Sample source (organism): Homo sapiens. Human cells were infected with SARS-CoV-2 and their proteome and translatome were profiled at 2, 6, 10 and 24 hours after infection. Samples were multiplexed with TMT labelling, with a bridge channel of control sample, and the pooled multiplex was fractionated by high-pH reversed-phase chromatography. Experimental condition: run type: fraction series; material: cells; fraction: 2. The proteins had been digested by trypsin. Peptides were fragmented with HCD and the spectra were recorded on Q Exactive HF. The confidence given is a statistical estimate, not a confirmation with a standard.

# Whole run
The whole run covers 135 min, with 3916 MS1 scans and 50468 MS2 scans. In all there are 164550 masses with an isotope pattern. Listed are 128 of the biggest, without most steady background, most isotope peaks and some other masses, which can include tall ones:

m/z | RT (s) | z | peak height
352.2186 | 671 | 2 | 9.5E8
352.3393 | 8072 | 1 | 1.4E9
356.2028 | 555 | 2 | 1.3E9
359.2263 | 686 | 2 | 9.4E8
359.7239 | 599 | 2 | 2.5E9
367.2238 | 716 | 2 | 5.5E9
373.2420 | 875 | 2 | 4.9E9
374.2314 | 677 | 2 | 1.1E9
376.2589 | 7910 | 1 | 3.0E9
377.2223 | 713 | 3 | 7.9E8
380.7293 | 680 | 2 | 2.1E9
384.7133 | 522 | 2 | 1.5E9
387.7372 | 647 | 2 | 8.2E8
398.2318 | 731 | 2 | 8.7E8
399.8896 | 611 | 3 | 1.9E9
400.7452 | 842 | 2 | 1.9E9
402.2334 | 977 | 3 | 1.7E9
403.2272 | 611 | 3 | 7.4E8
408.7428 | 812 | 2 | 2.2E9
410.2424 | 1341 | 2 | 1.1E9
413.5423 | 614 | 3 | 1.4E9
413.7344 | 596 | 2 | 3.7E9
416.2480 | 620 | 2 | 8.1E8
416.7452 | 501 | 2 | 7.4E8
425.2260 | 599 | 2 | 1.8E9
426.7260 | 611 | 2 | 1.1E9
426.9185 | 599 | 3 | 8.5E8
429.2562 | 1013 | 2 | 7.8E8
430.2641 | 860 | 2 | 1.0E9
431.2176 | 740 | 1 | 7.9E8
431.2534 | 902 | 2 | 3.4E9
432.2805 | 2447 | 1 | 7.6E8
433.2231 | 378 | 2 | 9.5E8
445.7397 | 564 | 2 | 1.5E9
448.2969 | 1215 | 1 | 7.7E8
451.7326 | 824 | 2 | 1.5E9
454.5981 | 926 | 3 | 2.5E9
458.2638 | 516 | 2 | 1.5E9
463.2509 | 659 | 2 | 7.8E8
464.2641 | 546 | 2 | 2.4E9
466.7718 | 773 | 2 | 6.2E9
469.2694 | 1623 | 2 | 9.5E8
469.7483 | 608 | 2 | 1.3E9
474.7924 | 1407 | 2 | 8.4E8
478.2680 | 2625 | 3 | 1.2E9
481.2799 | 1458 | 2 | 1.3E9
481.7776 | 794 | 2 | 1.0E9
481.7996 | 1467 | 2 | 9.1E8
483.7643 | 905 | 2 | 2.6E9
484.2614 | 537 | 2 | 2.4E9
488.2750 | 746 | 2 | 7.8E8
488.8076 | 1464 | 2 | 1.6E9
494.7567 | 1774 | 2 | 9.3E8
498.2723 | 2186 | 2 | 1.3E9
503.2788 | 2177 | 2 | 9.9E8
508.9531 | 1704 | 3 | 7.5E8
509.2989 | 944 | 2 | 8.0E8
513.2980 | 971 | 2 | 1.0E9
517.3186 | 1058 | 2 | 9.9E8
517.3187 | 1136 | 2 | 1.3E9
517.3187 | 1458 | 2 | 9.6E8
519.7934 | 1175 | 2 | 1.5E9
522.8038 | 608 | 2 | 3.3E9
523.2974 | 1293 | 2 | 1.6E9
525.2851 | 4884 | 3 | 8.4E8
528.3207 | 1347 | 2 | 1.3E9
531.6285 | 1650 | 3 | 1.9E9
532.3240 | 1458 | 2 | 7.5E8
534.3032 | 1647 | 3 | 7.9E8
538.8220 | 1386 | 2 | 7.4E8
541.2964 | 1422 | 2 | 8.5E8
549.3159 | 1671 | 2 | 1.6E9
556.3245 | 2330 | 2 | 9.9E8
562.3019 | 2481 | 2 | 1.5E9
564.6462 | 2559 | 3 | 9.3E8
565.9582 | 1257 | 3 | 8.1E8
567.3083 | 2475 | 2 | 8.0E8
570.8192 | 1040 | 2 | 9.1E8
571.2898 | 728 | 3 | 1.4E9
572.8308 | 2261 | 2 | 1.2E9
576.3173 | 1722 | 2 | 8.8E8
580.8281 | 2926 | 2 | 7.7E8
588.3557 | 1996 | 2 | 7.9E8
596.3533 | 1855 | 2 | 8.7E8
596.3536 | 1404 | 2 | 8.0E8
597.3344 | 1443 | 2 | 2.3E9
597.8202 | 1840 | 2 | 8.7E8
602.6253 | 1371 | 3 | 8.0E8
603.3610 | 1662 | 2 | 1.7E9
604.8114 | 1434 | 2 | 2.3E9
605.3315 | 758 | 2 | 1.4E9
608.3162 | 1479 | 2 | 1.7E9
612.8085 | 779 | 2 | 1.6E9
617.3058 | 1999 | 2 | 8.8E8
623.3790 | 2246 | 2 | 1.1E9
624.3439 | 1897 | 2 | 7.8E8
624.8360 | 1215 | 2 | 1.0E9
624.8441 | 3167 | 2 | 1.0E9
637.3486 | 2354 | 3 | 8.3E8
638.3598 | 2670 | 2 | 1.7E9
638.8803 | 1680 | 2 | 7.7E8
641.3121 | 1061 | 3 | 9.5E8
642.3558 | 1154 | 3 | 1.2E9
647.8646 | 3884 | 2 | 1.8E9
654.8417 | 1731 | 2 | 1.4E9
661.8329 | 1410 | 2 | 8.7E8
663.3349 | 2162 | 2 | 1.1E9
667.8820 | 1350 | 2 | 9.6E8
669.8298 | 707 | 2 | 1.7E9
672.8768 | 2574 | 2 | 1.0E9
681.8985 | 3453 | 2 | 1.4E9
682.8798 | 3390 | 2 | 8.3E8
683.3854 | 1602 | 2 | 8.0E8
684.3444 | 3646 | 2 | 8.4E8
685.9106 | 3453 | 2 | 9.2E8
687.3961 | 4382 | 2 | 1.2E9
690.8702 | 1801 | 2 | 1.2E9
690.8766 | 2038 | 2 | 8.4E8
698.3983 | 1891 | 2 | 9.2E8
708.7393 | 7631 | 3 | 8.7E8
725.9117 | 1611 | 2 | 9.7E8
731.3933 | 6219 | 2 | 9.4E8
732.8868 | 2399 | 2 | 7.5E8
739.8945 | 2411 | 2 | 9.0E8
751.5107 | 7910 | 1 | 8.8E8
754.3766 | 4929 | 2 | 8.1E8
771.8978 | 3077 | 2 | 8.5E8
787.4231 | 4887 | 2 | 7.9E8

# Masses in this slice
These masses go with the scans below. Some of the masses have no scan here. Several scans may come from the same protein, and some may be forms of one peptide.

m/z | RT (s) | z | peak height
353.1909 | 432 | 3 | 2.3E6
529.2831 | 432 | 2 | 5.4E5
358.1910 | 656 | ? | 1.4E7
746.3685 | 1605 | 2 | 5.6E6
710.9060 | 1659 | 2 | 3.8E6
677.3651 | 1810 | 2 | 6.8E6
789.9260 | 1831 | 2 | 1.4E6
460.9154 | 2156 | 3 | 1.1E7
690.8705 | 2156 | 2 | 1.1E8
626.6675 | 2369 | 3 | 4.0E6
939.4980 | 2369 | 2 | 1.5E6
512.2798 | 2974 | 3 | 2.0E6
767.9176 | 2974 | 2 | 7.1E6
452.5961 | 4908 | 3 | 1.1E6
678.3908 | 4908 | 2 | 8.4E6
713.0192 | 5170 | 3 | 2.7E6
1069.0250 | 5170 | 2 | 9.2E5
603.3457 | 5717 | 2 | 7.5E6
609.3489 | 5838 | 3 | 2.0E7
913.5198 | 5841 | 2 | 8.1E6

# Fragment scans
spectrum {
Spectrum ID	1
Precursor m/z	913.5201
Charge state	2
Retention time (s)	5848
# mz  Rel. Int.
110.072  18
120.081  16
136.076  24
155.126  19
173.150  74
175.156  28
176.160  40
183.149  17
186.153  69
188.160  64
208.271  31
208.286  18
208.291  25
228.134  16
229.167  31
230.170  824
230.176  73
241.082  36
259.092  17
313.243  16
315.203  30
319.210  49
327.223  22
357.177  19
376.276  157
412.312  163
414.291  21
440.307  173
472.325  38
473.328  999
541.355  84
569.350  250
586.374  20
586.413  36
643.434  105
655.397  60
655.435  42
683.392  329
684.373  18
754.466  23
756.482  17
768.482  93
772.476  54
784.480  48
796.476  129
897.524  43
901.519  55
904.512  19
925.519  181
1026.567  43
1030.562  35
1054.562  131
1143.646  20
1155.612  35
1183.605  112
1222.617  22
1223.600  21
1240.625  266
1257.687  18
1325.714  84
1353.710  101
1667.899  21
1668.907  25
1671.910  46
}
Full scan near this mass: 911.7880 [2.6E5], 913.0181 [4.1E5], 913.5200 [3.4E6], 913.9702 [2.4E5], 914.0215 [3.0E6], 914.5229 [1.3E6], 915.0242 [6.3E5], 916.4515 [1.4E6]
Ions assigned:
y1+: 376.276
y2+: 473.328
y3+: 586.413
y4+: 643.434
y5+: 772.476
y6+: 901.519
y7+: 1030.562
y8+: 1143.646
y9+: 1257.687
b1+: 327.223
b2+: 440.307
b3+: 569.350
b4+: 683.392
b5+: 796.476
b6+: 925.519
b7+: 1054.562
b8+: 1183.605
b9+: 1240.625
b10+: 1353.710
y5-H2O+: 754.466
b9-H2O+: 1222.617
b9-NH3+: 1223.600
a2+: 412.312
a3+: 541.355
a4+: 655.397
a5+: 768.482
a6+: 897.524
a7+: 1026.567
a8+: 1155.612
a10+: 1325.714
precursor-H2O++: 904.512
NL internal: 228.134
EE-H2O internal: 241.082
EE internal: 259.092
LEN internal: 357.177
whole tag: 230.170
Peptide call: (tmt)-PLENLEEEGLPK(tmt)
P(correct): 0.99
Lower-ranked matches: none in contention
Source protein: 26S proteasome non-ATPase regulatory subunit 6 (PSMD6, Q15008)

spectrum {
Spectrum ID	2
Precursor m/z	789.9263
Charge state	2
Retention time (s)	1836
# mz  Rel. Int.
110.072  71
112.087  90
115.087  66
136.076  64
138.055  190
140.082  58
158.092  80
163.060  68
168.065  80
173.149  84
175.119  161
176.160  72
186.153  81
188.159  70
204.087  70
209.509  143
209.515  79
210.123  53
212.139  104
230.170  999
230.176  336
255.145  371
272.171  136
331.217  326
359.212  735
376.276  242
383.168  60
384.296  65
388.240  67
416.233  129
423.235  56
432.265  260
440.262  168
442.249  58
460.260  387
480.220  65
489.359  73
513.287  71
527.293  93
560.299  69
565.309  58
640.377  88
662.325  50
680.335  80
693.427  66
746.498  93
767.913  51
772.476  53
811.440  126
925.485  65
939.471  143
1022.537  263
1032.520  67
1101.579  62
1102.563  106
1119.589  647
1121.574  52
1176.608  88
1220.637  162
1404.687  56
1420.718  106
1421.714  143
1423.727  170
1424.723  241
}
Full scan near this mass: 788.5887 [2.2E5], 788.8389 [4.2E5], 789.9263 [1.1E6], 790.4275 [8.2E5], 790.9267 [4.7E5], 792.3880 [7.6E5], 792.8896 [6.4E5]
Ions assigned:
y1+: 175.119
y2+: 272.171
y4+: 440.262
y5+: 527.293
y6+: 640.377
y8+: 811.440
y9+: 925.485
y10+: 1022.537
y11+: 1119.589
y11++: 560.299
y12+: 1220.637
b1+: 359.212
b2+: 460.260
b7+: 939.471
y1-NH3+: 158.092
y2-NH3+: 255.145
y4-NH3+: 423.235
y11-H2O+: 1101.579
y11-NH3+: 1102.563
b2-H2O+: 442.249
b9-H2O+: 1121.574
a1+: 331.217
a2+: 432.265
PNGN internal: 383.168
PPNGN internal: 480.220
imm R-NH3: 112.087
whole tag: 230.170
Peptide call: (tmt)-ETPPNGNLSPAPR
P(correct): 0.99
Lower-ranked matches: none in contention
Source protein: Protein PRRC2A (PRRC2A, P48634)

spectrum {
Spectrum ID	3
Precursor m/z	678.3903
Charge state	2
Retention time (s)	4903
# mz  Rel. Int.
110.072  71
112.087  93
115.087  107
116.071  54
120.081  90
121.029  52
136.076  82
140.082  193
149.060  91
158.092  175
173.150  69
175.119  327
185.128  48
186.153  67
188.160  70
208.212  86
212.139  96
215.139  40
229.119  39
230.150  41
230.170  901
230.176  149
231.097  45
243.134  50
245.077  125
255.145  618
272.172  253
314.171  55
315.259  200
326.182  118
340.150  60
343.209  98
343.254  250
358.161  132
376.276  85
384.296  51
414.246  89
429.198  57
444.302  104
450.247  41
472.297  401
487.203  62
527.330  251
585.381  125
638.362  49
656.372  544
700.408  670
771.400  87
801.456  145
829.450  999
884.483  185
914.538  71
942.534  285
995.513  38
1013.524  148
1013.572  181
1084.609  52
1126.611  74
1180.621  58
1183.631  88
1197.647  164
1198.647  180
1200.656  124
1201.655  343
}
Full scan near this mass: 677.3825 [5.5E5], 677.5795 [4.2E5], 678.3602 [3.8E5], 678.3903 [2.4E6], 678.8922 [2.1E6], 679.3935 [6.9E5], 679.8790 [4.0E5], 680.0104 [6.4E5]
Ions assigned:
y1+: 175.119
y2+: 272.172
y3+: 343.209
y4+: 414.246
y5+: 527.330
y6+: 656.372
y7+: 771.400
y8+: 884.483
y9+: 1013.524
b1+: 343.254
b2+: 472.297
b3+: 585.381
b4+: 700.408
b5+: 829.450
b6+: 942.534
b7+: 1013.572
b8+: 1084.609
y1-NH3+: 158.092
y2-NH3+: 255.145
y3-NH3+: 326.182
y6-H2O+: 638.362
y9-H2O+: 995.513
a1+: 315.259
a2+: 444.302
a5+: 801.456
a6+: 914.538
IA internal: 185.128
EI-CO internal: 215.139
ID internal: 229.119
EI internal: 243.134
DE internal: 245.077
EIA internal: 314.171
EID-H2O internal: 340.150
EID internal: 358.161
DEIA internal: 429.198
EIDE internal: 487.203
imm R-NH3: 112.087
whole tag: 230.170
Peptide call: (tmt)-LEIDEIAAPR
P(correct): 0.99
Lower-ranked matches: none in contention
Source protein: N(6)-adenosine-methyltransferase non-catalytic subunit METTL14 (METTL14, Q9HCE5)

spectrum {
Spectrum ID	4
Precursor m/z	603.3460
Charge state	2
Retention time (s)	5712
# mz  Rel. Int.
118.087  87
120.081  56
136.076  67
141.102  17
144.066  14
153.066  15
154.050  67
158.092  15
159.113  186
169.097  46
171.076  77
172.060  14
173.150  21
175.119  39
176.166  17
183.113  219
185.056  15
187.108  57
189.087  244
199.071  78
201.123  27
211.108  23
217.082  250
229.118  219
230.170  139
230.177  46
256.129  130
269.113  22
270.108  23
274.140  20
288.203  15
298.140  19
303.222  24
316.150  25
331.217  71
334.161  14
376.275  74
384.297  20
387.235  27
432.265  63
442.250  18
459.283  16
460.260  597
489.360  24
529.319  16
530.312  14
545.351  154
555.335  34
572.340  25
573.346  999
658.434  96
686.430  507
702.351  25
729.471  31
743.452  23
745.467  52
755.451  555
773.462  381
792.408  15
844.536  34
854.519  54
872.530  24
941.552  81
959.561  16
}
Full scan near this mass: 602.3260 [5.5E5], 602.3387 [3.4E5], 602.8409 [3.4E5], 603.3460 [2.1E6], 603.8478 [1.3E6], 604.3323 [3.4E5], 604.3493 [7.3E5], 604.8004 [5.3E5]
Ions assigned:
y1+: 118.087
y3+: 334.161
b1+: 331.217
b2+: 460.260
b3+: 573.346
b4+: 686.430
b5+: 773.462
b6+: 872.530
b7+: 959.561
y2-H2O+: 229.118
y3-H2O+: 316.150
b2-H2O+: 442.250
b3-H2O+: 555.335
b5-H2O+: 755.451
b6-H2O+: 854.519
b7-H2O+: 941.552
a1+: 303.222
a2+: 432.265
a3+: 545.351
a4+: 658.434
a5+: 745.467
a6+: 844.536
SV-CO internal: 159.113
SV-H2O internal: 169.097
IS-H2O internal: 183.113
SV internal: 187.108
SE-CO internal: 189.087
SE-H2O internal: 199.071
IS internal: 201.123
SE internal: 217.082
SVS-H2O internal: 256.129
SVS internal: 274.140
whole tag: 230.170
Peptide call: (tmt)-TELISVSEV
P(correct): 0.99
Lower-ranked matches: none in contention
Source protein: Signal transducer and activator of transcription 1-alpha/beta (STAT1, P42224)

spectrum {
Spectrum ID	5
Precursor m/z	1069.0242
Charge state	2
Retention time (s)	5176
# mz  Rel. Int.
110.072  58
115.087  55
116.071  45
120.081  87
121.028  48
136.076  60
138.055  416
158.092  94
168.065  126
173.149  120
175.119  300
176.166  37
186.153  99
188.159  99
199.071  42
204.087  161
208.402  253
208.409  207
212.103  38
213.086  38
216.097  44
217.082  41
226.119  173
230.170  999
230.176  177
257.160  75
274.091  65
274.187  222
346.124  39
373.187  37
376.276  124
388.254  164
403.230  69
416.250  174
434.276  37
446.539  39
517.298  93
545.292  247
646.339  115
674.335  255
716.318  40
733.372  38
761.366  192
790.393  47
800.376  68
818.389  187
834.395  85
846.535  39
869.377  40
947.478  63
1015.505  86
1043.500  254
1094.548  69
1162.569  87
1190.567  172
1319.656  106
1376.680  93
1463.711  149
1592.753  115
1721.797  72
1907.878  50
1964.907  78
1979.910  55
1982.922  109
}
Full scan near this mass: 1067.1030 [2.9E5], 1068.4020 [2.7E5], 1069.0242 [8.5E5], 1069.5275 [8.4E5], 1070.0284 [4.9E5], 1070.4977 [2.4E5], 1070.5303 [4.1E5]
Ions assigned:
y1+: 175.119
y2+: 274.187
y3+: 403.230
y7+: 834.395
y8+: 947.478
y9+: 1094.548
y11+: 1319.656
y12+: 1376.680
y13+: 1463.711
y14+: 1592.753
y15+: 1721.797
b1+: 416.250
b2+: 545.292
b3+: 674.335
b4+: 761.366
b5+: 818.389
b7+: 1043.500
b8+: 1190.567
y1-NH3+: 158.092
y2-NH3+: 257.160
y6-NH3+: 716.318
b5-H2O+: 800.376
a1+: 388.254
a2+: 517.298
a3+: 646.339
a4+: 733.372
a5+: 790.393
a7+: 1015.505
a8+: 1162.569
ES-H2O internal: 199.071
TN internal: 216.097
ES internal: 217.082
PQ internal: 226.119
EES internal: 346.124
PQF internal: 373.187
imm F: 120.081
whole tag: 230.170
Peptide call: (tmt)-WEESGPQFITNSEEVR
P(correct): 0.99
Lower-ranked matches: none in contention
Source protein: Mitotic spindle assembly checkpoint protein MAD2A (MAD2L1, Q13257)

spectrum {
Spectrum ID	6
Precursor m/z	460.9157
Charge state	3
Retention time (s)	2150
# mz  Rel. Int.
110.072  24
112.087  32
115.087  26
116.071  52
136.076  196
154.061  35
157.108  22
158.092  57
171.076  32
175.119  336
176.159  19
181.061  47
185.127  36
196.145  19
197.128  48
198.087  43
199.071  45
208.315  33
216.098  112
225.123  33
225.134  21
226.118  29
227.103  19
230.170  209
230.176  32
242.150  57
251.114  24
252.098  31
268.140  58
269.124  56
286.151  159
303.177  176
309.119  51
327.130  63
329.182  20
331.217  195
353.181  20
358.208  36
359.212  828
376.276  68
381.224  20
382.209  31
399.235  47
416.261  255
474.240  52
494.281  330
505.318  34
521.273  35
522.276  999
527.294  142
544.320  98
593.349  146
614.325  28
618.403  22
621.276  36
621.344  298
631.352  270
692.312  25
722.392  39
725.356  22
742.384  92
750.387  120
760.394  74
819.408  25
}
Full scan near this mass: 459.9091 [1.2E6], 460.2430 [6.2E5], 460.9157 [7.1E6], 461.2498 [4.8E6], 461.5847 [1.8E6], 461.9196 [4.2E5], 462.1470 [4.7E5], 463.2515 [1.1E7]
Ions assigned:
y1+: 175.119
y2+: 303.177
y3+: 416.261
y4+: 544.320
y5+: 631.352
y6+: 760.394
b1+: 359.212
b2+: 522.276
b3+: 621.344
b4+: 750.387
y1-H2O+: 157.108
y1-NH3+: 158.092
y2-NH3+: 286.151
y3-NH3+: 399.235
y4-NH3+: 527.294
y5-NH3+: 614.325
y6-H2O+: 742.384
b5-H2O+: 819.408
a1+: 331.217
a2+: 494.281
a3+: 593.349
a4+: 722.392
SQ-H2O internal: 198.087
SQ internal: 216.098
QL internal: 242.150
SQL internal: 329.182
imm R-NH3: 112.087
imm Y: 136.076
whole tag: 230.170
Peptide call: (tmt)-EYVESQLQR
P(correct): 0.99
Lower-ranked matches: none in contention
Source protein: Thioredoxin domain-containing protein 5 (TXNDC5, Q8NBS9)

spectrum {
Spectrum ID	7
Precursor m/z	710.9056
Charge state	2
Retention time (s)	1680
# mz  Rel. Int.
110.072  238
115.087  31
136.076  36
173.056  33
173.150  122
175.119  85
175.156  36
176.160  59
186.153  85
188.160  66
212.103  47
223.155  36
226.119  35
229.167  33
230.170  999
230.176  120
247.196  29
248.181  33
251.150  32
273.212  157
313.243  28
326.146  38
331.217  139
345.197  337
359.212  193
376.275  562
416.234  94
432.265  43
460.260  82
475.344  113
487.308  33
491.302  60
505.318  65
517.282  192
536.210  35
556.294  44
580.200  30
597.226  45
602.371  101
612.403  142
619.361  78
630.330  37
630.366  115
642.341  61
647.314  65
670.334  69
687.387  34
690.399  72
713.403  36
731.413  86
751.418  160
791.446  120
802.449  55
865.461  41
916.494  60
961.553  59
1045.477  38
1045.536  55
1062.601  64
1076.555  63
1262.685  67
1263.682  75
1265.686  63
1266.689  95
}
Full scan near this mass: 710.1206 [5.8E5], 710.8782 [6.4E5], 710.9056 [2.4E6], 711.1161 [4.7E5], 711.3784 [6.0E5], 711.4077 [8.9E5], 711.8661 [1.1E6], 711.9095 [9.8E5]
Ions assigned:
y1+: 376.275
y2+: 505.318
y3+: 619.361
y4+: 690.399
y5+: 791.446
y7+: 961.553
y8+: 1062.601
b1+: 359.212
b2+: 460.260
b3+: 517.282
b4+: 630.366
b5+: 731.413
b6+: 802.449
b7+: 916.494
b8+: 1045.536
y2-H2O+: 487.308
b5-H2O+: 713.403
a1+: 331.217
a2+: 432.265
a4+: 602.371
whole tag: 230.170
Peptide call: (tmt)-ETGITANEK(tmt)
P(correct): 0.99
Lower-ranked matches: none in contention
Source protein: N(6)-adenosine-methyltransferase non-catalytic subunit METTL14 (METTL14, Q9HCE5)

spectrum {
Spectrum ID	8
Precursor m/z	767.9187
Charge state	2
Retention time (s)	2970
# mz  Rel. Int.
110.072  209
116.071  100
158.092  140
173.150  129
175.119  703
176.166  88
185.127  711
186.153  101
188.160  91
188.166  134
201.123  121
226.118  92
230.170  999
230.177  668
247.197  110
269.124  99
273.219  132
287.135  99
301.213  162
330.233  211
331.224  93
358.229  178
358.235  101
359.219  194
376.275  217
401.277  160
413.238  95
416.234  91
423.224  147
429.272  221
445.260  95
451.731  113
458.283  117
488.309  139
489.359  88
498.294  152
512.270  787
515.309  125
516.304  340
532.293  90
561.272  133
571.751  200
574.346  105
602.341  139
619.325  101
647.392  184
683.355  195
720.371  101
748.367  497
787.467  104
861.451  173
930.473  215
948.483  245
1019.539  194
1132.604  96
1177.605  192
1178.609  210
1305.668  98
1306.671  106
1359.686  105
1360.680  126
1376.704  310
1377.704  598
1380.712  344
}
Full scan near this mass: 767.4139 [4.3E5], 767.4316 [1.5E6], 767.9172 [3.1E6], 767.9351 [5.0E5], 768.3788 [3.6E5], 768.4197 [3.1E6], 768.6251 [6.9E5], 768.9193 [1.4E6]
Ions assigned:
y1+: 175.119
y7+: 787.467
y11+: 1177.605
b1+: 358.229
b2+: 445.260
b3+: 532.293
b4+: 619.325
b5+: 748.367
b6+: 861.451
b7+: 948.483
b9+: 1132.604
y1-NH3+: 158.092
y2-NH3+: 287.135
b7-H2O+: 930.473
a1+: 330.233
a5+: 720.371
LAVE internal: 413.238
whole tag: 230.170
y11+ iso1: 1178.609
Peptide call: (tmt)-QSSSEISLAVER
P(correct): 0.99
Lower-ranked matches: none in contention
Source protein: Protein PRRC2A (PRRC2A, P48634)

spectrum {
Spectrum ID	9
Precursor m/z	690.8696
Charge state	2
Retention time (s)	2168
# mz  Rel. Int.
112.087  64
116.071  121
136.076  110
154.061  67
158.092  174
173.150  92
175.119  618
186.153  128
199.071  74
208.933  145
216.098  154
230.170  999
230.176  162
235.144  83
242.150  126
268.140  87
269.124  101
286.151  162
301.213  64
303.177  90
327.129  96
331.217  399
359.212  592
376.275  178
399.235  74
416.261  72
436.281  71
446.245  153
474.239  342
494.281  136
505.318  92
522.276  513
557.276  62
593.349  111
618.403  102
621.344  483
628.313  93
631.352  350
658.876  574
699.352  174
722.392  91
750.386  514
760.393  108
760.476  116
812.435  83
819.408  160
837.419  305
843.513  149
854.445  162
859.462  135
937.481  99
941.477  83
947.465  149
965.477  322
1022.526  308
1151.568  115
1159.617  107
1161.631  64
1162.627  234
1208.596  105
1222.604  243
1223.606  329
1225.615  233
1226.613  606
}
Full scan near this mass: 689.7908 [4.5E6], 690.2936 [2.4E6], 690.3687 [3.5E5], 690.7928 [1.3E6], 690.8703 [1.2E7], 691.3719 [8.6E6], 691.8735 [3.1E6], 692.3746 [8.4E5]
The same neutral mass as scan 6, in a different charge state and at about the same time. Recurring here: scan 6's b2+, b3+, b4+, y1+, y2+, y3+, y5+ and y6+.
Ions assigned:
y1+: 175.119
y2+: 303.177
y3+: 416.261
y5+: 631.352
y6+: 760.393
y7+: 859.462
y8+: 1022.526
b1+: 359.212
b2+: 522.276
b3+: 621.344
b4+: 750.386
b5+: 837.419
b6+: 965.477
y1-NH3+: 158.092
y2-NH3+: 286.151
y3-NH3+: 399.235
b5-H2O+: 819.408
b6-H2O+: 947.465
a1+: 331.217
a2+: 494.281
a3+: 593.349
a4+: 722.392
a6+: 937.481
SQ internal: 216.098
QL internal: 242.150
imm R-NH3: 112.087
imm Y: 136.076
whole tag: 230.170
Peptide call: (tmt)-EYVESQLQR
P(correct): 0.99
Lower-ranked matches: none in contention
Source protein: Thioredoxin domain-containing protein 5 (TXNDC5, Q8NBS9)

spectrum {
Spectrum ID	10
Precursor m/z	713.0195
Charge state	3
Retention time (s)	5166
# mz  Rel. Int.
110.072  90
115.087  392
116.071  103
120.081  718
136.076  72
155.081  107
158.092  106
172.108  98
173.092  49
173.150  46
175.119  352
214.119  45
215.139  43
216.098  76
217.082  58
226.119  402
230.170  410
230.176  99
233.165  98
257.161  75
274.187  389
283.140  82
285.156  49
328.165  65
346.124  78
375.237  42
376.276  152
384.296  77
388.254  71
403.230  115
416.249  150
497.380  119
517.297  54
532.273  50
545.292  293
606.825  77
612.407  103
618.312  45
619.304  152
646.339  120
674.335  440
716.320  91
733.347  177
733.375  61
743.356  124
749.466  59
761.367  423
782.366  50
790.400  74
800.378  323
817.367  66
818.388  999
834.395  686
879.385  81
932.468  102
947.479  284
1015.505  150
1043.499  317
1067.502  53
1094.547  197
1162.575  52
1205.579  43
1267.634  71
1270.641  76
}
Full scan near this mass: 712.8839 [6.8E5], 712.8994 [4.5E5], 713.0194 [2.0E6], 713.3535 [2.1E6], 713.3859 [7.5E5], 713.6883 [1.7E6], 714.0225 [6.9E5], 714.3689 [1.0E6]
Same neutral mass as scan 5, at another charge and at about the same time. The peaks in common include scan 5's b5+, b7+, y1+, y2+, y3+, y7+, y8+ and y9+.
Ions assigned:
y1+: 175.119
y2+: 274.187
y3+: 403.230
y4+: 532.273
y5+: 619.304
y6+: 733.347
y7+: 834.395
y8+: 947.479
y9+: 1094.547
b1+: 416.249
b2+: 545.292
b3+: 674.335
b4+: 761.367
b5+: 818.388
b7+: 1043.499
y1-NH3+: 158.092
y2-NH3+: 257.161
y6-NH3+: 716.320
y7-NH3+: 817.367
y10-NH3+: 1205.579
b4-H2O+: 743.356
b5-H2O+: 800.378
a1+: 388.254
a2+: 517.297
a3+: 646.339
a4+: 733.375
a7+: 1015.505
GP internal: 155.081
IT internal: 215.139
TN internal: 216.098
ES internal: 217.082
PQ internal: 226.119
GPQ internal: 283.140
EES internal: 346.124
imm F: 120.081
whole tag: 230.170
Peptide call: (tmt)-WEESGPQFITNSEEVR
P(correct): 0.99
Lower-ranked matches: none in contention
Source protein: Mitotic spindle assembly checkpoint protein MAD2A (MAD2L1, Q13257)

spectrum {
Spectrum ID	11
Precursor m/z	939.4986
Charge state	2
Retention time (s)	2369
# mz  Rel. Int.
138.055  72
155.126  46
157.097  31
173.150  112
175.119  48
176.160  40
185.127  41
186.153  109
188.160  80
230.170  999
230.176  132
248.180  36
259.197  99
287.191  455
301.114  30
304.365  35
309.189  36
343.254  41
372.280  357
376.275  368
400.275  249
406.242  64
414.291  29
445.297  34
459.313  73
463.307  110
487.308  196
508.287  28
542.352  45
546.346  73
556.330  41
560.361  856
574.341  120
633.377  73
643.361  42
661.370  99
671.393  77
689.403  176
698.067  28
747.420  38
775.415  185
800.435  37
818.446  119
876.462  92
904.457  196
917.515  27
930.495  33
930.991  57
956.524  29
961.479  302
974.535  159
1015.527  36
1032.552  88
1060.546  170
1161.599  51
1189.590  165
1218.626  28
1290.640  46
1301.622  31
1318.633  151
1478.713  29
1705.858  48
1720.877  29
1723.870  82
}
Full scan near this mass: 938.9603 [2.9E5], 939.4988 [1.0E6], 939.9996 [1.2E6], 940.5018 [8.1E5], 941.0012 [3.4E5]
Ions assigned:
y1+: 376.275
y2+: 463.307
y3+: 560.361
y4+: 689.403
y5+: 818.446
y6+: 917.515
y7+: 974.535
y12+: 1478.713
b1+: 287.191
b2+: 400.275
b3+: 487.308
b4+: 574.341
b5+: 661.370
b6+: 775.415
b7+: 904.457
b8+: 961.479
b9+: 1060.546
b10+: 1189.590
b11+: 1318.633
y2-H2O+: 445.297
y3-H2O+: 542.352
y4-H2O+: 671.393
y5-H2O+: 800.435
y7-H2O+: 956.524
b4-H2O+: 556.330
b5-H2O+: 643.361
a1+: 259.197
a2+: 372.280
a3+: 459.313
a4+: 546.346
a5+: 633.377
a6+: 747.420
a7+: 876.462
a9+: 1032.552
a10+: 1161.599
a11+: 1290.640
precursor-H2O++: 930.495
precursor-NH3++: 930.991
GV internal: 157.097
NEG internal: 301.114
whole tag: 230.170
Peptide call: (tmt)-GISSSNEGVEEPSK(tmt)
P(correct): 0.99
Lower-ranked matches: none in contention
Source protein: CDKN2A-interacting protein (CDKN2AIP, Q9NXV6)

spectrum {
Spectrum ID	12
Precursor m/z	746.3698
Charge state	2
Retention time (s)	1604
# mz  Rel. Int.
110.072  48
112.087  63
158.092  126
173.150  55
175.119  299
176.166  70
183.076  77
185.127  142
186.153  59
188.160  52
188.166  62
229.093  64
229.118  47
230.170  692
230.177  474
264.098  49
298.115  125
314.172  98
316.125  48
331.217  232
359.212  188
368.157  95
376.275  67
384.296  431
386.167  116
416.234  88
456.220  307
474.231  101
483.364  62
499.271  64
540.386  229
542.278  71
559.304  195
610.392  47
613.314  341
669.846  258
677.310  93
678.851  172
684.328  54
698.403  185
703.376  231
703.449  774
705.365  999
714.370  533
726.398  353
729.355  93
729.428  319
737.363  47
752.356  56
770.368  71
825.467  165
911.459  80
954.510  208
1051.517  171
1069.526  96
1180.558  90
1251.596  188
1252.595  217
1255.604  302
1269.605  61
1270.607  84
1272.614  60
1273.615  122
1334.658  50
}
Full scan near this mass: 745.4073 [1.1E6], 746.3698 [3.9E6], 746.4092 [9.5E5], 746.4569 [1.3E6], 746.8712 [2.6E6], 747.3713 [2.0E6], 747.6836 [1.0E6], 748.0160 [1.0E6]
Ions assigned: none
Peptide call: not identified

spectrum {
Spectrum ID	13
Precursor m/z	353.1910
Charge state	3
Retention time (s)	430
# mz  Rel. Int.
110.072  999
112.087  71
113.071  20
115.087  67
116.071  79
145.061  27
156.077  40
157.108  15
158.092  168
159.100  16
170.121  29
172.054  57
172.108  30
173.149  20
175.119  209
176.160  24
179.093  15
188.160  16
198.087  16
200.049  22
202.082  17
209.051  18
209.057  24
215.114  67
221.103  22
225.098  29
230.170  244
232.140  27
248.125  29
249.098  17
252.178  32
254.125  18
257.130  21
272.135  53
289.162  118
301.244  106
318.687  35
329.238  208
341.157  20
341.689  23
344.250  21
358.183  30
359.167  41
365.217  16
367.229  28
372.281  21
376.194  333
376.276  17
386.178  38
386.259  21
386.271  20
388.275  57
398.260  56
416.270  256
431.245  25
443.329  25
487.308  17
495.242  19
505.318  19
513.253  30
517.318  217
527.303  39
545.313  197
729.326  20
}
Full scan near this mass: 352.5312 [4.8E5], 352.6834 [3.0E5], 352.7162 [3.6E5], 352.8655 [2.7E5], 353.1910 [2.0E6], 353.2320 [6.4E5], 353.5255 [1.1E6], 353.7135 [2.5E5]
Ions assigned:
y1+: 175.119
y2+: 232.140
y3+: 289.162
y4+: 376.194
y5+: 513.253
y5++: 257.130
y7+: 729.326
b1+: 329.238
b2+: 416.270
b3+: 545.313
b4++: 341.689
y1-H2O+: 157.108
y1-NH3+: 158.092
y2-NH3+: 215.114
y3-NH3+: 272.135
y4-H2O+: 358.183
y4-NH3+: 359.167
y5-H2O+: 495.242
y5-H2O++: 248.125
b2-H2O+: 398.260
b3-H2O+: 527.303
a1+: 301.244
a2+: 388.275
a3+: 517.318
SG internal: 145.061
SGG internal: 202.082
HS internal: 225.098
imm H: 110.072
imm R-NH3: 112.087
whole tag: 230.170
Peptide call: (tmt)-VSEHSGGR
P(correct): 0.99
Lower-ranked matches: none in contention
Source protein: Thioredoxin domain-containing protein 5 (TXNDC5, Q8NBS9)

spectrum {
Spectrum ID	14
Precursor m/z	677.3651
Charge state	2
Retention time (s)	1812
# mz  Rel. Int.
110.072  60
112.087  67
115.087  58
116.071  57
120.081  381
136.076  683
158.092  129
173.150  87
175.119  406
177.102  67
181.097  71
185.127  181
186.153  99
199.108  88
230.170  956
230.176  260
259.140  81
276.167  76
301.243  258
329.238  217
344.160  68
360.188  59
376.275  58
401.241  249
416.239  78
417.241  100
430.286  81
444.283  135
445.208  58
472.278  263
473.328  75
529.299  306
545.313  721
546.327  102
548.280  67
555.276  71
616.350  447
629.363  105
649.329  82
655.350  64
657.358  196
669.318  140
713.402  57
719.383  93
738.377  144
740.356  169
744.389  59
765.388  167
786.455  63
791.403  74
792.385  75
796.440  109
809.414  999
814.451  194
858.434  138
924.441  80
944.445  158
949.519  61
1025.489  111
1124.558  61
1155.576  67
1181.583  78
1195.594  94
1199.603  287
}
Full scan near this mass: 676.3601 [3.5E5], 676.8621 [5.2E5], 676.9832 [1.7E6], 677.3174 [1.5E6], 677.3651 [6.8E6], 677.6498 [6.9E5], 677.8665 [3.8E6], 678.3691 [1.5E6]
Ions assigned:
y1+: 175.119
y2+: 276.167
y6+: 738.377
y7+: 809.414
y8+: 924.441
y9+: 1025.489
b1+: 329.238
b2+: 430.286
b3+: 545.313
b4+: 616.350
b5+: 713.402
b6+: 814.451
y1-NH3+: 158.092
y2-NH3+: 259.140
y3-NH3+: 360.188
y7-H2O+: 791.403
y7-NH3+: 792.385
b6-H2O+: 796.440
a1+: 301.243
a6+: 786.455
PT-H2O internal: 181.097
PT internal: 199.108
imm R-NH3: 112.087
imm Y: 136.076
whole tag: 230.170
Peptide call: (tmt)-VTDAPTYTTR
P(correct): 0.99
Lower-ranked matches: none in contention
Source protein: CDKN2A-interacting protein (CDKN2AIP, Q9NXV6)

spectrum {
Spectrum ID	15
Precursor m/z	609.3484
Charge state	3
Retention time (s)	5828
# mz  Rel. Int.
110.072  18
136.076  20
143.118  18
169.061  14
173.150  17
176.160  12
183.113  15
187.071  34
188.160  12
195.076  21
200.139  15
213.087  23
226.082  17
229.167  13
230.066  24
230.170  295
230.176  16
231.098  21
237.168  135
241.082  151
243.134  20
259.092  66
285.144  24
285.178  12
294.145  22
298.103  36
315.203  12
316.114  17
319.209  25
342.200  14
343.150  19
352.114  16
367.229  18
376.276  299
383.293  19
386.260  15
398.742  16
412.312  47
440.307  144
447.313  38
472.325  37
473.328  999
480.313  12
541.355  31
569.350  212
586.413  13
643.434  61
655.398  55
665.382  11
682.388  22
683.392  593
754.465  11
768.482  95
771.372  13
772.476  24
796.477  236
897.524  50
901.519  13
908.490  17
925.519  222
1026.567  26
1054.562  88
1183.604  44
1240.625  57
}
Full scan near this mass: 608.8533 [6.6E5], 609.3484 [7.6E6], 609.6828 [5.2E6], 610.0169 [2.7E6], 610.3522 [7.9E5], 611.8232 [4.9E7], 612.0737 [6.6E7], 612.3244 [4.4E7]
The same neutral mass as scan 1, in a different charge state and at about the same time. Shared peaks include scan 1's b8+, b9+, y1+, y2+, y3+, y4+, y5+ and y6+.
Ions assigned:
y1+: 376.276
y2+: 473.328
y2++: 237.168
y3+: 586.413
y4+: 643.434
y5+: 772.476
y6+: 901.519
b2+: 440.307
b3+: 569.350
b4+: 683.392
b5+: 796.477
b6+: 925.519
b7+: 1054.562
b8+: 1183.604
b9+: 1240.625
y5-H2O+: 754.465
b4-H2O+: 665.382
b6-NH3+: 908.490
a2+: 412.312
a3+: 541.355
a4+: 655.398
a5+: 768.482
a6+: 897.524
a7+: 1026.567
EG-H2O internal: 169.061
EG internal: 187.071
EE-CO internal: 231.098
EE-H2O internal: 241.082
LE internal: 243.134
EE internal: 259.092
EEG-H2O internal: 298.103
EEG internal: 316.114
whole tag: 230.170
Peptide call: (tmt)-PLENLEEEGLPK(tmt)
P(correct): 0.99
Lower-ranked matches: none in contention
Source protein: 26S proteasome non-ATPase regulatory subunit 6 (PSMD6, Q15008)

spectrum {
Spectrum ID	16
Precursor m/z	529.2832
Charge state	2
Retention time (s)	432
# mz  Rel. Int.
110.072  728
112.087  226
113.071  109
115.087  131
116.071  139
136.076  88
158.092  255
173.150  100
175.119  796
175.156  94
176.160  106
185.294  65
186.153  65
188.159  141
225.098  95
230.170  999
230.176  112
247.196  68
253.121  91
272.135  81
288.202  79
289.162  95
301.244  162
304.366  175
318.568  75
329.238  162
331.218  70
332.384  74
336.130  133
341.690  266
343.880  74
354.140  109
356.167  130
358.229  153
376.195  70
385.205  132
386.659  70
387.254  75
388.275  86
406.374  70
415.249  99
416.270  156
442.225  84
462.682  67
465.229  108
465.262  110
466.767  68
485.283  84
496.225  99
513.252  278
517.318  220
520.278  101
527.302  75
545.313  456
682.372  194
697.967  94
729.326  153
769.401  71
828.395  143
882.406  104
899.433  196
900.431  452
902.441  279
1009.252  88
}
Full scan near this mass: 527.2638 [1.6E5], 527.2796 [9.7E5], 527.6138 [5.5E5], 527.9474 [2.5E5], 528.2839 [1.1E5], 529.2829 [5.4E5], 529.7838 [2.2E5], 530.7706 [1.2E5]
Same neutral mass as scan 13, in a different charge state and at about the same time. The peaks in common include that scan's b2+, b3+, b4++, y1+, y3+, y4+, y5+ and y7+.
Ions assigned:
y1+: 175.119
y3+: 289.162
y4+: 376.195
y5+: 513.252
y7+: 729.326
b1+: 329.238
b2+: 416.270
b3+: 545.313
b4+: 682.372
b4++: 341.690
b5+: 769.401
b5++: 385.205
b7++: 442.225
y1-NH3+: 158.092
y3-NH3+: 272.135
y5-NH3+: 496.225
b3-H2O+: 527.302
a1+: 301.244
a2+: 388.275
a3+: 517.318
precursor-H2O++: 520.278
HS internal: 225.098
SEH-H2O internal: 336.130
SEH internal: 354.140
imm H: 110.072
imm R-NH3: 112.087
whole tag: 230.170
Peptide call: (tmt)-VSEHSGGR
P(correct): 0.99
Lower-ranked matches: none in contention
Source protein: Thioredoxin domain-containing protein 5 (TXNDC5, Q8NBS9)

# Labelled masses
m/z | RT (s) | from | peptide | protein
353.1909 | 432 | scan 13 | (tmt)-VSEHSGGR | TXNDC5
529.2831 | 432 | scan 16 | (tmt)-VSEHSGGR | TXNDC5
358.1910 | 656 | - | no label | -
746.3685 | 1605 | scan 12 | no label | -
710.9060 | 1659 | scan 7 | (tmt)-ETGITANEK(tmt) | METTL14
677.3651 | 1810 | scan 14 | (tmt)-VTDAPTYTTR | CDKN2AIP
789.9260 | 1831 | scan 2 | (tmt)-ETPPNGNLSPAPR | PRRC2A
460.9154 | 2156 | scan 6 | (tmt)-EYVESQLQR | TXNDC5
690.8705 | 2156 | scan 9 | (tmt)-EYVESQLQR | TXNDC5
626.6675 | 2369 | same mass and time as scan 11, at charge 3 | (tmt)-GISSSNEGVEEPSK(tmt) | CDKN2AIP
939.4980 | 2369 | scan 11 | (tmt)-GISSSNEGVEEPSK(tmt) | CDKN2AIP
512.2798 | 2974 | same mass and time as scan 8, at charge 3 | (tmt)-QSSSEISLAVER | PRRC2A
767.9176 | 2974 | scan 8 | (tmt)-QSSSEISLAVER | PRRC2A
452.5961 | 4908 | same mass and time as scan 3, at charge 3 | (tmt)-LEIDEIAAPR | METTL14
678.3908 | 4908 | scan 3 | (tmt)-LEIDEIAAPR | METTL14
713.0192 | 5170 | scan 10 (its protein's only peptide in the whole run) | (tmt)-WEESGPQFITNSEEVR | MAD2L1 (rests on one peptide)
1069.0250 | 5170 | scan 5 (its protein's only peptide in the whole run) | (tmt)-WEESGPQFITNSEEVR | MAD2L1 (rests on one peptide)
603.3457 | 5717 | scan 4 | (tmt)-TELISVSEV | STAT1
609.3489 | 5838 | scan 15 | (tmt)-PLENLEEEGLPK(tmt) | PSMD6
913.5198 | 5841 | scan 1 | (tmt)-PLENLEEEGLPK(tmt) | PSMD6

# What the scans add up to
- Scans 2 and 8: 2 peptides of Protein PRRC2A (PRRC2A, P48634). These scans cover residues 455-466 and 996-1008 of its 2157 residues.
- Scans 3 and 7: 2 peptides of N(6)-adenosine-methyltransferase non-catalytic subunit METTL14 (METTL14, Q9HCE5). These scans cover residues 201-209 and 219-228 of its 456 residues.
- Scans 6, 9, 13 and 16: 2 peptides of Thioredoxin domain-containing protein 5 (TXNDC5, Q8NBS9). These scans cover residues 288-296 and 408-415 of its 432 residues.
- Scans 11 and 14: 2 peptides of CDKN2A-interacting protein (CDKN2AIP, Q9NXV6). These scans cover residues 109-118 and 129-142 of its 580 residues.